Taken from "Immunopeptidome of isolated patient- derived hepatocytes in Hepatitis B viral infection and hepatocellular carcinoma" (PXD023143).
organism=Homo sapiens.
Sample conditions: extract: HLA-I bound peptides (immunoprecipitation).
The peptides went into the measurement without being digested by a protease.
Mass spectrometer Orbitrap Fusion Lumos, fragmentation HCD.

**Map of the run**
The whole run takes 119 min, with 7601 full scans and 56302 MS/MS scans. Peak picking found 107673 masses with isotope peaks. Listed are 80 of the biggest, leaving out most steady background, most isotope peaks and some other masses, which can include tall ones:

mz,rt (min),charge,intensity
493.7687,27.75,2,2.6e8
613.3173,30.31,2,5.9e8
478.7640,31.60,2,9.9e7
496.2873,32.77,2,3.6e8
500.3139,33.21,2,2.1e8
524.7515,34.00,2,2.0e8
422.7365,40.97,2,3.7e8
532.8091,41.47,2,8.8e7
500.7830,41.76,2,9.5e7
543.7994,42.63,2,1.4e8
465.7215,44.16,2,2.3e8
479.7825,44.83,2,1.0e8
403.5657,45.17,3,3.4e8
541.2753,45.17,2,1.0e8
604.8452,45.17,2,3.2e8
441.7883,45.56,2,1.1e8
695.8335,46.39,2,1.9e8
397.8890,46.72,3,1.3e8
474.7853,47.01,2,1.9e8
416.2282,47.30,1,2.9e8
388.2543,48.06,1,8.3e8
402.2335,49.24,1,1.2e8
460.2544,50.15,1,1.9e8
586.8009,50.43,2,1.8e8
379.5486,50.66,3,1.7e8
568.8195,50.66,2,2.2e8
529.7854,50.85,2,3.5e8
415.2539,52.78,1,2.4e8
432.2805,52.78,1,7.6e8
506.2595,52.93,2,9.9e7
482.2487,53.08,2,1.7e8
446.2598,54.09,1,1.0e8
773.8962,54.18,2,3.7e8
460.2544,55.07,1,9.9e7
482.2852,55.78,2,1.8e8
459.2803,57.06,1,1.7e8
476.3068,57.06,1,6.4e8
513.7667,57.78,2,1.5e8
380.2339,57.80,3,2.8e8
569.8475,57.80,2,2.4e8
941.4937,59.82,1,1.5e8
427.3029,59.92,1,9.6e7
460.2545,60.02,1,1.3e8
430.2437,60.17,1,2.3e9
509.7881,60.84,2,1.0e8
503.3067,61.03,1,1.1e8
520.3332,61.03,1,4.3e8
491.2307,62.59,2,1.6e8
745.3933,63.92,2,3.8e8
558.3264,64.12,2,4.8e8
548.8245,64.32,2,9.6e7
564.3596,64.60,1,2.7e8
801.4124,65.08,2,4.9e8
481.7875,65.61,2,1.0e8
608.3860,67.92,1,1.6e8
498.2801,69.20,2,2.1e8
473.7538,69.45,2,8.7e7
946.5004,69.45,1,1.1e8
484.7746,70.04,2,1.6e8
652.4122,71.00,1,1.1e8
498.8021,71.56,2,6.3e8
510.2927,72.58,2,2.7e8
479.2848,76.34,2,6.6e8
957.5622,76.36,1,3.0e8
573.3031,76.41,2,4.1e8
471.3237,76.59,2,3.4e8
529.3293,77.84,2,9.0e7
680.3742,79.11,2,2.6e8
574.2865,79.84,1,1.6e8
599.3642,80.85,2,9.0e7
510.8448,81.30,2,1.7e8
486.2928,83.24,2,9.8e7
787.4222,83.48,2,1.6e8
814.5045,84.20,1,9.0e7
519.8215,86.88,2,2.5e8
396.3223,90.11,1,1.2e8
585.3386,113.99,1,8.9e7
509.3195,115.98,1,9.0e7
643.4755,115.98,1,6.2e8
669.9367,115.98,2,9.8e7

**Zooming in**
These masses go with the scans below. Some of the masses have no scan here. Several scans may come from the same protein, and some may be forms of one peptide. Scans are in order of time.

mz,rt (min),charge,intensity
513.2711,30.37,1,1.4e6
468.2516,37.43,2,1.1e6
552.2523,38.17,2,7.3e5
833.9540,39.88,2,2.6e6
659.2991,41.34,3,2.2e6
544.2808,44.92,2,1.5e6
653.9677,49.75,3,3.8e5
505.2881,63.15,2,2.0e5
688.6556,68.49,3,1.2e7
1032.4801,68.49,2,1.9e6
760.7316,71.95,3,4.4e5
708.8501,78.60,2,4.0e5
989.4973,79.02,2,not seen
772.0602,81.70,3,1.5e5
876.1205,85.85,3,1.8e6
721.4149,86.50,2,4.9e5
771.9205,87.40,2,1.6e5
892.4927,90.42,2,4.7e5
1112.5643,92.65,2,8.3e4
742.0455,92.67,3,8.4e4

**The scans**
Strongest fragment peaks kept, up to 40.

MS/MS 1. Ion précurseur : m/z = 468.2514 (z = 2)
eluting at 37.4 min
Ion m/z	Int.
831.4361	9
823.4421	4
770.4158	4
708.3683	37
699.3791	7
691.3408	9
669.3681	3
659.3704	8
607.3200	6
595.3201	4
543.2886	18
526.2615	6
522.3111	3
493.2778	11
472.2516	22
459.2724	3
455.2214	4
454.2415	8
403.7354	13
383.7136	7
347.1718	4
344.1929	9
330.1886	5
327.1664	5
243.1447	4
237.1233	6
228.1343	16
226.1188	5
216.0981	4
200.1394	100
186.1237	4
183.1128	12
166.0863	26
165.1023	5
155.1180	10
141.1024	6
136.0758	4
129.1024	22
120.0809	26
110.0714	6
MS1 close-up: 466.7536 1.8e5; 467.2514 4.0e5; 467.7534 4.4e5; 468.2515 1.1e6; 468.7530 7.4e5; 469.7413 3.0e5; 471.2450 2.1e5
Explained peaks:
| m/z | ion |
|---|---|
| 166.0863 | y1 +F |
| 237.1233 | y2 +A |
| 493.2778 | y4 +KQ |
| 607.3200 | y5 +N |
| 708.3683 | y6 +T |
| 228.1343 | b2 +NI |
| 699.3791 | b6 |
| 770.4158 | b7 +A |
| 347.1718 | y3-H2O |
| 691.3408 | y6-NH3 |
| 200.1394 | a2 |
| 216.0981 | internal-TN |
| 243.1447 | internal-NK |
| 344.1929 | internal-TNK |
| 472.2516 | internal-TNKQ |
| 120.0809 | F immonium |
First choice: NITNKQAF
Estimated probability: 0.99
Source protein: Carbamoyl-phosphate synthase [ammonia], mitochondrial (CPS1, P31327)

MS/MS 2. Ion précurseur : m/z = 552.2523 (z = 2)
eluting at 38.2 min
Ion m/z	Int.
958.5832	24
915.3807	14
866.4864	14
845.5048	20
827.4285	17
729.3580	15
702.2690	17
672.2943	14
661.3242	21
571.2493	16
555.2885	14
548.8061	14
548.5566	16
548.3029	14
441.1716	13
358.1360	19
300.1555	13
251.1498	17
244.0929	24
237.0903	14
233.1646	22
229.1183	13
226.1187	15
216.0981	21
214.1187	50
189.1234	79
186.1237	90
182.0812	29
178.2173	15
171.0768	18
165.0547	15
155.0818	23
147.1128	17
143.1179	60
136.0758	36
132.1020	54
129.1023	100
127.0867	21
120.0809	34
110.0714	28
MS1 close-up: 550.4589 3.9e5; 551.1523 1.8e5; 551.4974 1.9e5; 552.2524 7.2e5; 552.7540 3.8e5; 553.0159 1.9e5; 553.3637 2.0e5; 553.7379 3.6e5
Explained peaks:
| m/z | ion |
|---|---|
| 132.1020 | y1 +I |
| 189.1234 | y2 +G |
| 214.1187 | b2 +NV |
| 571.2493 | b5 +NDQ |
| 672.2943 | b6 +T |
| 915.3807 | b8 +NE |
| 300.1555 | y3-H2O |
| 186.1237 | a2 |
| 358.1360 | internal-NDQ |
First choice: NVNDQTNEGI
Estimated probability: 0.99
Source protein: Carbamoyl-phosphate synthase [ammonia], mitochondrial (CPS1, P31327)

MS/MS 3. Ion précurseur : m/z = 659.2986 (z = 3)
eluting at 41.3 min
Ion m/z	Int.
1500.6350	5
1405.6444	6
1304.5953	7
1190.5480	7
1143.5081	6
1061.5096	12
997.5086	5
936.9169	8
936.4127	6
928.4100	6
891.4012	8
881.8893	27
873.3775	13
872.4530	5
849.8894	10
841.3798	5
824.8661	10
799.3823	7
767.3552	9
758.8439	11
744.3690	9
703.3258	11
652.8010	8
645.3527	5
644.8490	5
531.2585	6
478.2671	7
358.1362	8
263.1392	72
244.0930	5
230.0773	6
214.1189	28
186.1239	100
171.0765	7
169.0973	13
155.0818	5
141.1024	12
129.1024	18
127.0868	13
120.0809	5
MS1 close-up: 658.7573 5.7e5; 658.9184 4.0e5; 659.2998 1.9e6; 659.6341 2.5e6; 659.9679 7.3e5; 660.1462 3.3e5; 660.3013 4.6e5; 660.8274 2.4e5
Explained peaks:
| m/z | ion |
|---|---|
| 263.1392 | y2 +PF |
| 478.2671 | y4 +SK |
| 744.3690 | y6 +HE |
| 891.4012 | y7 +M(ox) |
| 1061.5096 | y9 +GI |
| 531.2585 | y9²⁺ |
| 1190.5480 | y10 +E |
| 1304.5953 | y11 +N |
| 652.8010 | y11²⁺ |
| 1405.6444 | y12 +T |
| 703.3258 | y12²⁺ |
| 767.3552 | y13²⁺ +Q |
| 824.8661 | y14²⁺ +D |
| 881.8893 | y15²⁺ +N |
| 214.1189 | b2 +NV |
| 997.5086 | y9-CH4SO |
| 758.8439 | y13-NH3²⁺ |
| 849.8894 | y15-CH4SO²⁺ |
| 186.1239 | a2 |
| 230.0773 | internal-ND |
| 244.0930 | internal-DQ |
| 358.1362 | internal-NDQ |
| 120.0809 | F immonium |
First choice: NVNDQTNEGIM(ox)HESKPF
Estimated probability: 0.99
Source protein: Carbamoyl-phosphate synthase [ammonia], mitochondrial (CPS1, P31327)

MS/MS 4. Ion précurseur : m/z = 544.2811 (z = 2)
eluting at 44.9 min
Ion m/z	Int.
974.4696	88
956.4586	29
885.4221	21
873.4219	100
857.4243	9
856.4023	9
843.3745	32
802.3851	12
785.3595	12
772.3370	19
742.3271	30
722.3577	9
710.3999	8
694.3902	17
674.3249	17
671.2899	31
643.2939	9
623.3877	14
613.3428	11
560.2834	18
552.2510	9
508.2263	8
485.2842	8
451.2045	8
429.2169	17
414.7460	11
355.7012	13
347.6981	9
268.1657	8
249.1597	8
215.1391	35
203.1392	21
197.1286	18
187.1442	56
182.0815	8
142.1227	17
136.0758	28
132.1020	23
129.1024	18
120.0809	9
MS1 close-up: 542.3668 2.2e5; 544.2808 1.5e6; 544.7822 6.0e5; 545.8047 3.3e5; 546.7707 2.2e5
Explained peaks:
| m/z | ion |
|---|---|
| 132.1020 | y1 +L |
| 203.1392 | y2 +A |
| 560.2834 | y5 +HGY |
| 674.3249 | y6 +N |
| 802.3851 | y7 +Q |
| 873.4219 | y8 +A |
| 974.4696 | y9 +T |
| 215.1391 | b2 +IT |
| 722.3577 | b7 |
| 885.4221 | b8 +Y |
| 956.4586 | b9 +A |
| 785.3595 | y7-NH3 |
| 856.4023 | y8-NH3 |
| 197.1286 | b2-H2O |
| 268.1657 | b3-H2O |
| 187.1442 | a2 |
| 857.4243 | a8 |
| 451.2045 | internal-AQNH |
| 136.0758 | Y immonium |
First choice: ITAQNHGYAL
Estimated probability: 0.99
Source protein: Carbamoyl-phosphate synthase [ammonia], mitochondrial (CPS1, P31327)

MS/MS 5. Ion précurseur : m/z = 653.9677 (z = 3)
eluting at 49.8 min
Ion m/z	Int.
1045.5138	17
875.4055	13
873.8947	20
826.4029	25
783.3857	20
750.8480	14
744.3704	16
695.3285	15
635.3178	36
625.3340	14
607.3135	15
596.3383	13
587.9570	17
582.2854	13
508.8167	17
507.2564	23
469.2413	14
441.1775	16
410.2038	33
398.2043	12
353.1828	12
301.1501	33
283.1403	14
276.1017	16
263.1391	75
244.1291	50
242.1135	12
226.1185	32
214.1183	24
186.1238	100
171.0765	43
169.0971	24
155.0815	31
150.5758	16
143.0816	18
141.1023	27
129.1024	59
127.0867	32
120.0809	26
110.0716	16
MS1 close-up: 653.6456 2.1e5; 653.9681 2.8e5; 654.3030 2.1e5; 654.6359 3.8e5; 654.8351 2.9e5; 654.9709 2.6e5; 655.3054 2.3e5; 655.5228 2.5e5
Relative to scan 3, the neutral mass is about 15.99 Da lighter. Shared peaks include scan 3's b2, y2 and y6. Shifted by that mass, divided by the ion's charge: that scan's y7 to 875.4055, y9 to 1045.5138, y12²⁺ to 695.3285, y15²⁺ to 873.8947.
Explained peaks:
| m/z | ion |
|---|---|
| 263.1391 | y2 +PF |
| 607.3135 | y5 +ESK |
| 744.3704 | y6 +H |
| 875.4055 | y7 +M |
| 1045.5138 | y9 +GI |
| 695.3285 | y12²⁺ +TNE |
| 873.8947 | y15²⁺ +NDQ |
| 214.1183 | b2 +NV |
| 750.8480 | y13-NH3²⁺ |
| 186.1238 | a2 |
| 110.0716 | H immonium |
| 120.0809 | F immonium |
First choice: NVNDQTNEGIMHESKPF
Estimated probability: 0.90
Source protein: Carbamoyl-phosphate synthase [ammonia], mitochondrial (CPS1, P31327)

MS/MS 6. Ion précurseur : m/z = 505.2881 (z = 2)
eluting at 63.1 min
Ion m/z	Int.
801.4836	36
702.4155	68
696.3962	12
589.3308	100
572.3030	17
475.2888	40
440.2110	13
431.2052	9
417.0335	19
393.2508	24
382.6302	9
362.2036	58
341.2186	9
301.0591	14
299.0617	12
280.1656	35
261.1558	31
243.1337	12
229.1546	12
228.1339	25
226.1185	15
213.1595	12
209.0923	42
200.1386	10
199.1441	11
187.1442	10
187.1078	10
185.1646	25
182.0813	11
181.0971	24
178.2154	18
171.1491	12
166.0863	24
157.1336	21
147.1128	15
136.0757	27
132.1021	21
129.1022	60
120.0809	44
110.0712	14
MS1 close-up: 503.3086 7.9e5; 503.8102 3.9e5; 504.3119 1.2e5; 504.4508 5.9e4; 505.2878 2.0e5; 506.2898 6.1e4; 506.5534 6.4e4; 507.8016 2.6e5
Explained peaks:
| m/z | ion |
|---|---|
| 147.1128 | y1 +K |
| 261.1558 | y2 +N |
| 362.2036 | y3 +T |
| 475.2888 | y4 +I |
| 589.3308 | y5 +N |
| 702.4155 | y6 +L |
| 801.4836 | y7 +V |
| 209.0923 | b2 +(pyro)-QP |
| 129.1022 | y1-H2O |
| 572.3030 | y5-NH3 |
| 181.0971 | a2 |
| 280.1656 | a3 |
| 185.1646 | internal-VL-CO |
| 200.1386 | internal-LN-CO |
| 213.1595 | internal-VL |
| 228.1339 | internal-LN |
| 341.2186 | internal-LNI |
First choice: (pyro)-QPVLNITNK
Estimated probability: 0.99
Source protein: Carbamoyl-phosphate synthase [ammonia], mitochondrial (CPS1, P31327)

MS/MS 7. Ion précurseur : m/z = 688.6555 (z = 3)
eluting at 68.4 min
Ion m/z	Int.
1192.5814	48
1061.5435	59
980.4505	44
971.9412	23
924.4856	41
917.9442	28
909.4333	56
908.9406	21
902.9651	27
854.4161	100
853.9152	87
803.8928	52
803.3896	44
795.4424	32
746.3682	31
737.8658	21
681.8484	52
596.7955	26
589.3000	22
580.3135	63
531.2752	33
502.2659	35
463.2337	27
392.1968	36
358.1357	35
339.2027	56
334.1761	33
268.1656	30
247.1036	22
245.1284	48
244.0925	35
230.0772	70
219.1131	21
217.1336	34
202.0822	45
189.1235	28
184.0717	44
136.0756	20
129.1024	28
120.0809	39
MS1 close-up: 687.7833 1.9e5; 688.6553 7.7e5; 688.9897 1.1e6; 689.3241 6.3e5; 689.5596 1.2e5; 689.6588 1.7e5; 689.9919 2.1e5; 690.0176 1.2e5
Explained peaks:
| m/z | ion |
|---|---|
| 189.1235 | y2 +AV |
| 580.3135 | y5 +PFF |
| 795.4424 | y7 +SK |
| 924.4856 | y8 +E |
| 1061.5435 | y9 +H |
| 531.2752 | y9²⁺ |
| 1192.5814 | y10 +M |
| 596.7955 | y10²⁺ |
| 681.8484 | y12²⁺ +GI |
| 746.3682 | y13²⁺ +E |
| 803.3896 | y14²⁺ +N |
| 853.9152 | y15²⁺ +T |
| 917.9442 | y16²⁺ +Q |
| 230.0772 | b2 +ND |
| 358.1357 | b3 +Q |
| 908.9406 | y16-H2O²⁺ |
| 909.4333 | y16-NH3²⁺ |
| 202.0822 | a2 |
| 217.1336 | internal-PF-CO |
| 219.1131 | internal-FA |
| 244.0925 | internal-DQ |
| 245.1284 | internal-PF |
| 392.1968 | internal-PFF |
| 463.2337 | internal-PFFA |
| 120.0809 | F immonium |
| 803.8928 | y14²⁺+i |
| 854.4161 | y15²⁺+i |
First choice: NDQTNEGIMHESKPFFAV
Estimated probability: 0.99
Source protein: Carbamoyl-phosphate synthase [ammonia], mitochondrial (CPS1, P31327)

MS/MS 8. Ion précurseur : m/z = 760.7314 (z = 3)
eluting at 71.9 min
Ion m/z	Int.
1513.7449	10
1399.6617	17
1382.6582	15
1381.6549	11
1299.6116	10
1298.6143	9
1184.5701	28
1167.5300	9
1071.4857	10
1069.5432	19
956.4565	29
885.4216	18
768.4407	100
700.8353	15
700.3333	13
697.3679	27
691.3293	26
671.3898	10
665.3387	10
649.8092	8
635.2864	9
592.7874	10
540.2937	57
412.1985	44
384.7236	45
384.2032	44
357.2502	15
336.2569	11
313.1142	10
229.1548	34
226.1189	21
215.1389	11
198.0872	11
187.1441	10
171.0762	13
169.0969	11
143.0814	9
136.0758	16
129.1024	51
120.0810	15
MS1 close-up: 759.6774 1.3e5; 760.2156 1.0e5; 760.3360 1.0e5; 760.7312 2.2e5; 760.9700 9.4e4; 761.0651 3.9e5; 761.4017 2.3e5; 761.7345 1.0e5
Compared with scan 4, the neutral mass is about 1192.62 Da heavier. Recurring here: that scan's b2, b8 and b9.
Explained peaks:
| m/z | ion |
|---|---|
| 229.1548 | y2 +PL |
| 357.2502 | y3 +K |
| 671.3898 | y6 +AGW |
| 768.4407 | y7 +P |
| 384.7236 | y7²⁺ |
| 215.1389 | b2 +IT |
| 665.3387 | b6 |
| 885.4216 | b8 +GY |
| 956.4565 | b9 +A |
| 1069.5432 | b10 +L |
| 1184.5701 | b11 +D |
| 592.7874 | b11²⁺ |
| 1298.6143 | b12 +N |
| 649.8092 | b12²⁺ |
| 1399.6617 | b13 +T |
| 700.3333 | b13²⁺ |
| 540.2937 | y10-NH3²⁺ |
| 1381.6549 | b13-H2O |
| 691.3293 | b13-H2O²⁺ |
| 187.1441 | a2 |
| 169.0969 | internal-PA |
| 226.1189 | internal-PAG |
| 412.1985 | internal-PAGW |
| 136.0758 | Y immonium |
| 700.8353 | b13²⁺+i |
| 1299.6116 | b12+i |
| 1382.6582 | b13-H2O+i |
First choice: ITAQNHGYALDNTLPAGWKPL
Estimated probability: 0.99
Source protein: Carbamoyl-phosphate synthase [ammonia], mitochondrial (CPS1, P31327)

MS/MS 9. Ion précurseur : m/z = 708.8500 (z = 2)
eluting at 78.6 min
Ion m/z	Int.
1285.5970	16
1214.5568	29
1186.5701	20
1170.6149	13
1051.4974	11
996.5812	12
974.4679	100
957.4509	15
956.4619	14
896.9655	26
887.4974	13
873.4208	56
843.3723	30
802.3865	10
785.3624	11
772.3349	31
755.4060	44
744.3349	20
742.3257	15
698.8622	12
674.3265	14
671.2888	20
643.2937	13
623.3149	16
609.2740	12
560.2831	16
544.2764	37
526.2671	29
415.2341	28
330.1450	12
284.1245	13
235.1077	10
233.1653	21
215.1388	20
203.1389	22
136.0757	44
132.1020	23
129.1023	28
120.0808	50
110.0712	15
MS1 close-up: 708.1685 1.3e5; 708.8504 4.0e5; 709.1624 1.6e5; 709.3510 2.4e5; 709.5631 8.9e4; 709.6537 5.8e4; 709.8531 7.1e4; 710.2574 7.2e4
Relative to scan 4, the neutral mass is about 329.14 Da heavier. Shared peaks include scan 4's y1, y2, y5, y6, y7, y8 and y9. Moved by the same mass: that scan's b2 to 544.2764 (b5 here), b7 to 1051.4974 (b10 here), b8 to 1214.5568 (b11 here), b9 to 1285.5970 (b12 here).
Explained peaks:
| m/z | ion |
|---|---|
| 132.1020 | y1 +L |
| 203.1389 | y2 +A |
| 560.2831 | y5 +HGY |
| 674.3265 | y6 +N |
| 802.3865 | y7 +Q |
| 873.4208 | y8 +A |
| 974.4679 | y9 +T |
| 330.1450 | b3 +(pyro)-QAF |
| 544.2764 | b5 +IT |
| 1051.4974 | b10 |
| 1214.5568 | b11 +Y |
| 1285.5970 | b12 +A |
| 785.3624 | y7-NH3 |
| 956.4619 | y9-H2O |
| 957.4509 | y9-NH3 |
| 526.2671 | b5-H2O |
| 1186.5701 | a11 |
| 215.1388 | internal-IT |
| 235.1077 | internal-YA |
| 110.0712 | H immonium |
| 120.0808 | F immonium |
| 136.0757 | Y immonium |
First choice: (pyro)-QAFITAQNHGYAL
Estimated probability: 0.99
Source protein: Carbamoyl-phosphate synthase [ammonia], mitochondrial (CPS1, P31327)

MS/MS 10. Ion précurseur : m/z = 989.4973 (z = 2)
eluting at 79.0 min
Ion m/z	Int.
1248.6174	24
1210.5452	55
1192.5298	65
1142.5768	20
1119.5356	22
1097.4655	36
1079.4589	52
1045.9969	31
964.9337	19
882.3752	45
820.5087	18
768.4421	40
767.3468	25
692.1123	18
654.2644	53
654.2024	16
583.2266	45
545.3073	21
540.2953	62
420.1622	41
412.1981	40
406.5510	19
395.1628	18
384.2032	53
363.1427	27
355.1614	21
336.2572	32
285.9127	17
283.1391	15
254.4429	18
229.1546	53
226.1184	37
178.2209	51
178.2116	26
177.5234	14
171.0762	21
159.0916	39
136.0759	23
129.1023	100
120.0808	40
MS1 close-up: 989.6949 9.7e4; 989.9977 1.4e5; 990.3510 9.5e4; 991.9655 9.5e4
Compared with scan 8, the neutral mass is about 302.19 Da lighter. The peaks in common include that scan's y2 and y7. Shifted by that mass: that scan's b6 to 363.1427 (b3 here), b8 to 583.2266 (b5 here), b9 to 654.2644 (b6 here), b10 to 767.3468 (b7 here), b11 to 882.3752 (b8 here).
Explained peaks:
| m/z | ion |
|---|---|
| 229.1546 | y2 +PL |
| 768.4421 | y7 |
| 363.1427 | b3 +(pyro)-QNH |
| 420.1622 | b4 +G |
| 583.2266 | b5 +Y |
| 654.2644 | b6 +A |
| 767.3468 | b7 +L |
| 882.3752 | b8 +D |
| 1097.4655 | b10 +NT |
| 1210.5452 | b11 +L |
| 540.2953 | y10-NH3²⁺ |
| 1079.4589 | b10-H2O |
| 1192.5298 | b11-H2O |
| 226.1184 | internal-PAG |
| 412.1981 | internal-PAGW |
| 136.0759 | Y immonium |
| 159.0916 | W immonium |
First choice: (pyro)-QNHGYALDNTLPAGWKPL
Estimated probability: 0.99
Source protein: Carbamoyl-phosphate synthase [ammonia], mitochondrial (CPS1, P31327)

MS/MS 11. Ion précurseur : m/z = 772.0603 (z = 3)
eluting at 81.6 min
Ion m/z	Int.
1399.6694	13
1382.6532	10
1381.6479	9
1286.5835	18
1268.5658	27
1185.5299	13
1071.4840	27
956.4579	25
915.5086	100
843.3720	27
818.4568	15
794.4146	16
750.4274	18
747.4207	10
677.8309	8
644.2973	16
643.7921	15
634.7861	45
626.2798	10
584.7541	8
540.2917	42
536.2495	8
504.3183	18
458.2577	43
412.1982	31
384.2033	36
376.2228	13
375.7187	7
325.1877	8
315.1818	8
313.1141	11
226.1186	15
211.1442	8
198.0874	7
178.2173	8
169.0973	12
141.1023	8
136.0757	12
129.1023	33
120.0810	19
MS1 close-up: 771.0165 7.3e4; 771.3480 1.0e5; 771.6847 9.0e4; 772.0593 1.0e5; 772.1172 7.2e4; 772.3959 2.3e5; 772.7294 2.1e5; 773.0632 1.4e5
Explained peaks:
| m/z | ion |
|---|---|
| 376.2228 | y3 +PLF |
| 504.3183 | y4 +K |
| 747.4207 | y6 +GW |
| 818.4568 | y7 +A |
| 915.5086 | y8 +P |
| 458.2577 | y8²⁺ |
| 843.3720 | b8 |
| 956.4579 | b9 +L |
| 1071.4840 | b10 +D |
| 536.2495 | b10²⁺ |
| 1185.5299 | b11 +N |
| 1286.5835 | b12 +T |
| 643.7921 | b12²⁺ |
| 1399.6694 | b13 +L |
| 584.7541 | b11-NH3²⁺ |
| 1268.5658 | b12-H2O |
| 634.7861 | b12-H2O²⁺ |
| 1381.6479 | b13-H2O |
| 141.1023 | internal-PA-CO |
| 169.0973 | internal-PA |
| 211.1442 | internal-LP |
| 226.1186 | internal-PAG |
| 315.1818 | internal-WK |
| 412.1982 | internal-PAGW |
| 540.2917 | internal-PAGWK |
| 120.0810 | F immonium |
| 136.0757 | Y immonium |
| 644.2973 | b12²⁺+i |
| 1382.6532 | b13-H2O+i |
First choice: TAQNHGYALDNTLPAGWKPLF
Estimated probability: 0.99
Source protein: Carbamoyl-phosphate synthase [ammonia], mitochondrial (CPS1, P31327)

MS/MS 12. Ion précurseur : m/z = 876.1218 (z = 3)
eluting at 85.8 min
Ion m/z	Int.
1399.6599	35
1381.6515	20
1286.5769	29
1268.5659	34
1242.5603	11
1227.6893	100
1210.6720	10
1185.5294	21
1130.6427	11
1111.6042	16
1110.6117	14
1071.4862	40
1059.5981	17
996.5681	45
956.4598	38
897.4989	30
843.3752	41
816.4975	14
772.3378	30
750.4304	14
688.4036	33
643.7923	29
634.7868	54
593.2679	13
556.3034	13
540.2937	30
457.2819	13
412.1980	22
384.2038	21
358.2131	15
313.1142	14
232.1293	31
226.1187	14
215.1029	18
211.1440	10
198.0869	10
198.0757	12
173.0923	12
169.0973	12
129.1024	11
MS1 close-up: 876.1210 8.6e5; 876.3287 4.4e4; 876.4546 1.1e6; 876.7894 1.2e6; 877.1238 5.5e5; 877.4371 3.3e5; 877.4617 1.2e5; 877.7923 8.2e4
Against scan 11, the neutral mass is about 312.18 Da heavier. Shared peaks include scan 11's b8, b9, b10, b11, b12, b12²⁺ and b13. Moved by the same mass: that scan's y3 to 688.4036 (y6 here), y4 to 816.4975 (y7 here), y6 to 1059.5981 (y9 here), y7 to 1130.6427 (y10 here), y8 to 1227.6893 (y11 here).
Explained peaks:
| m/z | ion |
|---|---|
| 232.1293 | y2 +NV |
| 688.4036 | y6 |
| 816.4975 | y7 +K |
| 1059.5981 | y9 +GW |
| 1130.6427 | y10 +A |
| 1227.6893 | y11 +P |
| 173.0923 | b2 +TA |
| 772.3378 | b7 |
| 843.3752 | b8 +A |
| 956.4598 | b9 +L |
| 1071.4862 | b10 +D |
| 1185.5294 | b11 +N |
| 593.2679 | b11²⁺ |
| 1286.5769 | b12 +T |
| 643.7923 | b12²⁺ |
| 1399.6599 | b13 +L |
| 215.1029 | y2-NH3 |
| 1210.6720 | y11-NH3 |
| 1268.5659 | b12-H2O |
| 634.7868 | b12-H2O²⁺ |
| 1381.6515 | b13-H2O |
| 169.0973 | internal-PA |
| 211.1440 | internal-LP |
| 226.1187 | internal-PAG |
| 358.2131 | internal-PLF |
| 412.1980 | internal-PAGW |
| 457.2819 | internal-PLFV |
| 540.2937 | internal-PAGWK |
First choice: TAQNHGYALDNTLPAGWKPLFVNV
Estimated probability: 0.99
Source protein: Carbamoyl-phosphate synthase [ammonia], mitochondrial (CPS1, P31327)

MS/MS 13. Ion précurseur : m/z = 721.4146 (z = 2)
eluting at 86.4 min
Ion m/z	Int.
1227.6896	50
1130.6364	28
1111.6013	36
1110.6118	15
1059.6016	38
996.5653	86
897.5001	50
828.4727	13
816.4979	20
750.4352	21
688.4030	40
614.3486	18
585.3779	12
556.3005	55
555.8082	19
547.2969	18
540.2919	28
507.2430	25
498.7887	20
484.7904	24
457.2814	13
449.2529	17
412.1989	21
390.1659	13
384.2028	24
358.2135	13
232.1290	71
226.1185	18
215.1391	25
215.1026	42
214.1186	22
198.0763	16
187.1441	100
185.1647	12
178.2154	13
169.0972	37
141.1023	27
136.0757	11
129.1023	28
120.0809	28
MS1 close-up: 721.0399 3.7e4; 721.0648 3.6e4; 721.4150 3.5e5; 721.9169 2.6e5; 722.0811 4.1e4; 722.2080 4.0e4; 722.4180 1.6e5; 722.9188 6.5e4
Against scan 12, this peptide measures about 1184.53 Da lighter. The peaks in common include scan 12's y2, y6, y7, y9, y10 and y11.
Explained peaks:
| m/z | ion |
|---|---|
| 232.1290 | y2 +NV |
| 688.4030 | y6 |
| 816.4979 | y7 +K |
| 1059.6016 | y9 +GW |
| 1130.6364 | y10 +A |
| 1227.6896 | y11 +P |
| 614.3486 | y11²⁺ |
| 215.1391 | b2 +TL |
| 214.1186 | y2-H2O |
| 215.1026 | y2-NH3 |
| 187.1441 | a2 |
| 226.1185 | internal-PAG |
| 358.2135 | internal-PLF |
| 412.1989 | internal-PAGW |
| 457.2814 | internal-PLFV |
| 540.2919 | internal-PAGWK |
| 120.0809 | F immonium |
First choice: TLPAGWKPLFVNV
Estimated probability: 0.99
Source protein: Carbamoyl-phosphate synthase [ammonia], mitochondrial (CPS1, P31327)

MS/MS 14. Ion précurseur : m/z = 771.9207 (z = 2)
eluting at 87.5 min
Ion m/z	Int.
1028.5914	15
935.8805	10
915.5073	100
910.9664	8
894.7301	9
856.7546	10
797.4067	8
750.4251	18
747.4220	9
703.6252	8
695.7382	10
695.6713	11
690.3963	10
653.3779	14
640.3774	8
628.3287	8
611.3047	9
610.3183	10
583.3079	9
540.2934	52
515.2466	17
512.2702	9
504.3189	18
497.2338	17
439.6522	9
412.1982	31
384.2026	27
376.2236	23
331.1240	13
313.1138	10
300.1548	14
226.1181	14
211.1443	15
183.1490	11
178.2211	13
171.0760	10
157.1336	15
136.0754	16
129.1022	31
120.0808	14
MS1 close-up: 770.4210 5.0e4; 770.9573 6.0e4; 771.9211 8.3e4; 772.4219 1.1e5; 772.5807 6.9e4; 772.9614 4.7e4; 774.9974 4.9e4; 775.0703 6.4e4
Relative to scan 11, the neutral mass is about 771.33 Da lighter. Shared peaks include that scan's y3, y4, y6 and y8. Shifted by that mass: scan 11's b10 to 300.1548 (b3 here), b12 to 515.2466 (b5 here), b13 to 628.3287 (b6 here).
Explained peaks:
| m/z | ion |
|---|---|
| 376.2236 | y3 +PLF |
| 504.3189 | y4 +K |
| 690.3963 | y5 +W |
| 747.4220 | y6 +G |
| 915.5073 | y8 +PA |
| 1028.5914 | y9 +L |
| 300.1548 | b3 +ALD |
| 515.2466 | b5 +NT |
| 628.3287 | b6 +L |
| 497.2338 | b5-H2O |
| 610.3183 | b6-H2O |
| 611.3047 | b6-NH3 |
| 157.1336 | a2 |
| 183.1490 | internal-LP-CO |
| 211.1443 | internal-LP |
| 226.1181 | internal-PAG |
| 313.1138 | internal-DNT-H2O |
| 331.1240 | internal-DNT |
| 412.1982 | internal-PAGW |
| 540.2934 | internal-PAGWK |
| 120.0808 | F immonium |
First choice: ALDNTLPAGWKPLF
Estimated probability: 0.99
Source protein: Carbamoyl-phosphate synthase [ammonia], mitochondrial (CPS1, P31327)

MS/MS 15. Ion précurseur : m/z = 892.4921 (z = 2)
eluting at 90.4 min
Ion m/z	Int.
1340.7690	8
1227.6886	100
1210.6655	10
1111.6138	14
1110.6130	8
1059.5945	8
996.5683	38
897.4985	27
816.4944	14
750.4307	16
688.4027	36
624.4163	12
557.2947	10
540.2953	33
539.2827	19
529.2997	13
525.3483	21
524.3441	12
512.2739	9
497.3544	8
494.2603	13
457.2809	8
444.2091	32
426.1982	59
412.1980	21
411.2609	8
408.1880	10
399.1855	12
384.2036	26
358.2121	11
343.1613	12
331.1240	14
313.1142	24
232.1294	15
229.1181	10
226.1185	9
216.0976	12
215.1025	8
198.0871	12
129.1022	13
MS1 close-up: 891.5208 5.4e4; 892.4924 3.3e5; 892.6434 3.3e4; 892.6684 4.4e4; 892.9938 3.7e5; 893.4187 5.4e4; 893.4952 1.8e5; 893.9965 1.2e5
Against scan 13, the neutral mass is about 342.16 Da heavier. Recurring here: scan 13's y2, y6, y7, y9 and y11. Shifted by that mass: that scan's b2 to 557.2947 (b5 here).
Explained peaks:
| m/z | ion |
|---|---|
| 232.1294 | y2 +NV |
| 688.4027 | y6 |
| 816.4944 | y7 +K |
| 1059.5945 | y9 +GW |
| 1227.6886 | y11 +PA |
| 1340.7690 | y12 +L |
| 229.1181 | b2 +LD |
| 343.1613 | b3 +N |
| 444.2091 | b4 +T |
| 557.2947 | b5 +L |
| 215.1025 | y2-NH3 |
| 1210.6655 | y11-NH3 |
| 426.1982 | b4-H2O |
| 539.2827 | b5-H2O |
| 529.2997 | a5 |
| 198.0871 | internal-NT-H2O |
| 216.0976 | internal-NT |
| 226.1185 | internal-PAG |
| 313.1142 | internal-DNT-H2O |
| 331.1240 | internal-DNT |
| 358.2121 | internal-PLF |
| 412.1980 | internal-PAGW |
| 457.2809 | internal-PLFV |
| 540.2953 | internal-PAGWK |
First choice: LDNTLPAGWKPLFVNV
Estimated probability: 0.99
Source protein: Carbamoyl-phosphate synthase [ammonia], mitochondrial (CPS1, P31327)

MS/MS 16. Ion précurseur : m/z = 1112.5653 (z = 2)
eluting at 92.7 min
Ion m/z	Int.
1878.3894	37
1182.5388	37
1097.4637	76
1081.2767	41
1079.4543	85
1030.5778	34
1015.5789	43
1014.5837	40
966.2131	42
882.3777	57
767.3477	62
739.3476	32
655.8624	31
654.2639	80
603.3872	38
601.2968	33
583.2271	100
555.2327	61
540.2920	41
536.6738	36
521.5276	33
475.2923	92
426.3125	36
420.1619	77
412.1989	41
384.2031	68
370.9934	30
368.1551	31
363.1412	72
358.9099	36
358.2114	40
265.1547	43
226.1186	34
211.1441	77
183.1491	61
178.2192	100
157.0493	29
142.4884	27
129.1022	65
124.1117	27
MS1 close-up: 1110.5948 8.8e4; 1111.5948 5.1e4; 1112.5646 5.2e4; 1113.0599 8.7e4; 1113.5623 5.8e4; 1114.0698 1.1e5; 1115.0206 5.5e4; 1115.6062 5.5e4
Relative to scan 10, the neutral mass is about 246.14 Da heavier. Shared peaks include that scan's b3, b4, b5, b6, b7, b8 and b10. Shifted by that mass: that scan's y2 to 475.2923 (y4 here), y7 to 1014.5837 (y9 here).
Explained peaks:
| m/z | ion |
|---|---|
| 265.1547 | y2 +FV |
| 475.2923 | y4 +PL |
| 603.3872 | y5 +K |
| 1014.5837 | y9 |
| 363.1412 | b3 +(pyro)-QNH |
| 420.1619 | b4 +G |
| 583.2271 | b5 +Y |
| 654.2639 | b6 +A |
| 767.3477 | b7 +L |
| 882.3777 | b8 +D |
| 1097.4637 | b10 +NT |
| 1079.4543 | b10-H2O |
| 555.2327 | a5 |
| 183.1491 | internal-LP-CO |
| 211.1441 | internal-LP |
| 226.1186 | internal-PAG |
| 358.2114 | internal-PLF |
| 412.1989 | internal-PAGW |
| 540.2920 | internal-PAGWK |
| 1015.5789 | y9+i |
First choice: (pyro)-QNHGYALDNTLPAGWKPLFV
Estimated probability: 0.99
Source protein: Carbamoyl-phosphate synthase [ammonia], mitochondrial (CPS1, P31327)

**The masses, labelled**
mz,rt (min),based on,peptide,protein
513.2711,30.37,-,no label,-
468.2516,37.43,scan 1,NITNKQAF,CPS1
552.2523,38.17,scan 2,NVNDQTNEGI,CPS1
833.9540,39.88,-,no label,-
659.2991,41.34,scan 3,NVNDQTNEGIM(ox)HESKPF,CPS1
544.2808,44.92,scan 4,ITAQNHGYAL,CPS1
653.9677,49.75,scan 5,NVNDQTNEGIMHESKPF,CPS1
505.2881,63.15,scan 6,(pyro)-QPVLNITNK,CPS1
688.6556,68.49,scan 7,NDQTNEGIMHESKPFFAV,CPS1
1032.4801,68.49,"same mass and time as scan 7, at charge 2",NDQTNEGIMHESKPFFAV,CPS1
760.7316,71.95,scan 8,ITAQNHGYALDNTLPAGWKPL,CPS1
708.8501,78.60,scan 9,(pyro)-QAFITAQNHGYAL,CPS1
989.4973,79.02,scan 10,(pyro)-QNHGYALDNTLPAGWKPL,CPS1
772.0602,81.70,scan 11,TAQNHGYALDNTLPAGWKPLF,CPS1
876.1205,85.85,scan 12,TAQNHGYALDNTLPAGWKPLFVNV,CPS1
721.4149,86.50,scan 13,TLPAGWKPLFVNV,CPS1
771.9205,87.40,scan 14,ALDNTLPAGWKPLF,CPS1
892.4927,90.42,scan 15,LDNTLPAGWKPLFVNV,CPS1
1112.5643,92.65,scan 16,(pyro)-QNHGYALDNTLPAGWKPLFV,CPS1
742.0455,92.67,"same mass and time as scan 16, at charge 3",(pyro)-QNHGYALDNTLPAGWKPLFV,CPS1

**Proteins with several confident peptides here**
- Scans 1, 2, 3, 4, 5, 6, 7, 8, 9, 10, 11, 12, 13, 14, 15 and 16: 15 peptides of Carbamoyl-phosphate synthase [ammonia], mitochondrial (CPS1, P31327). These scans cover residues 320-374 of its 1500 residues.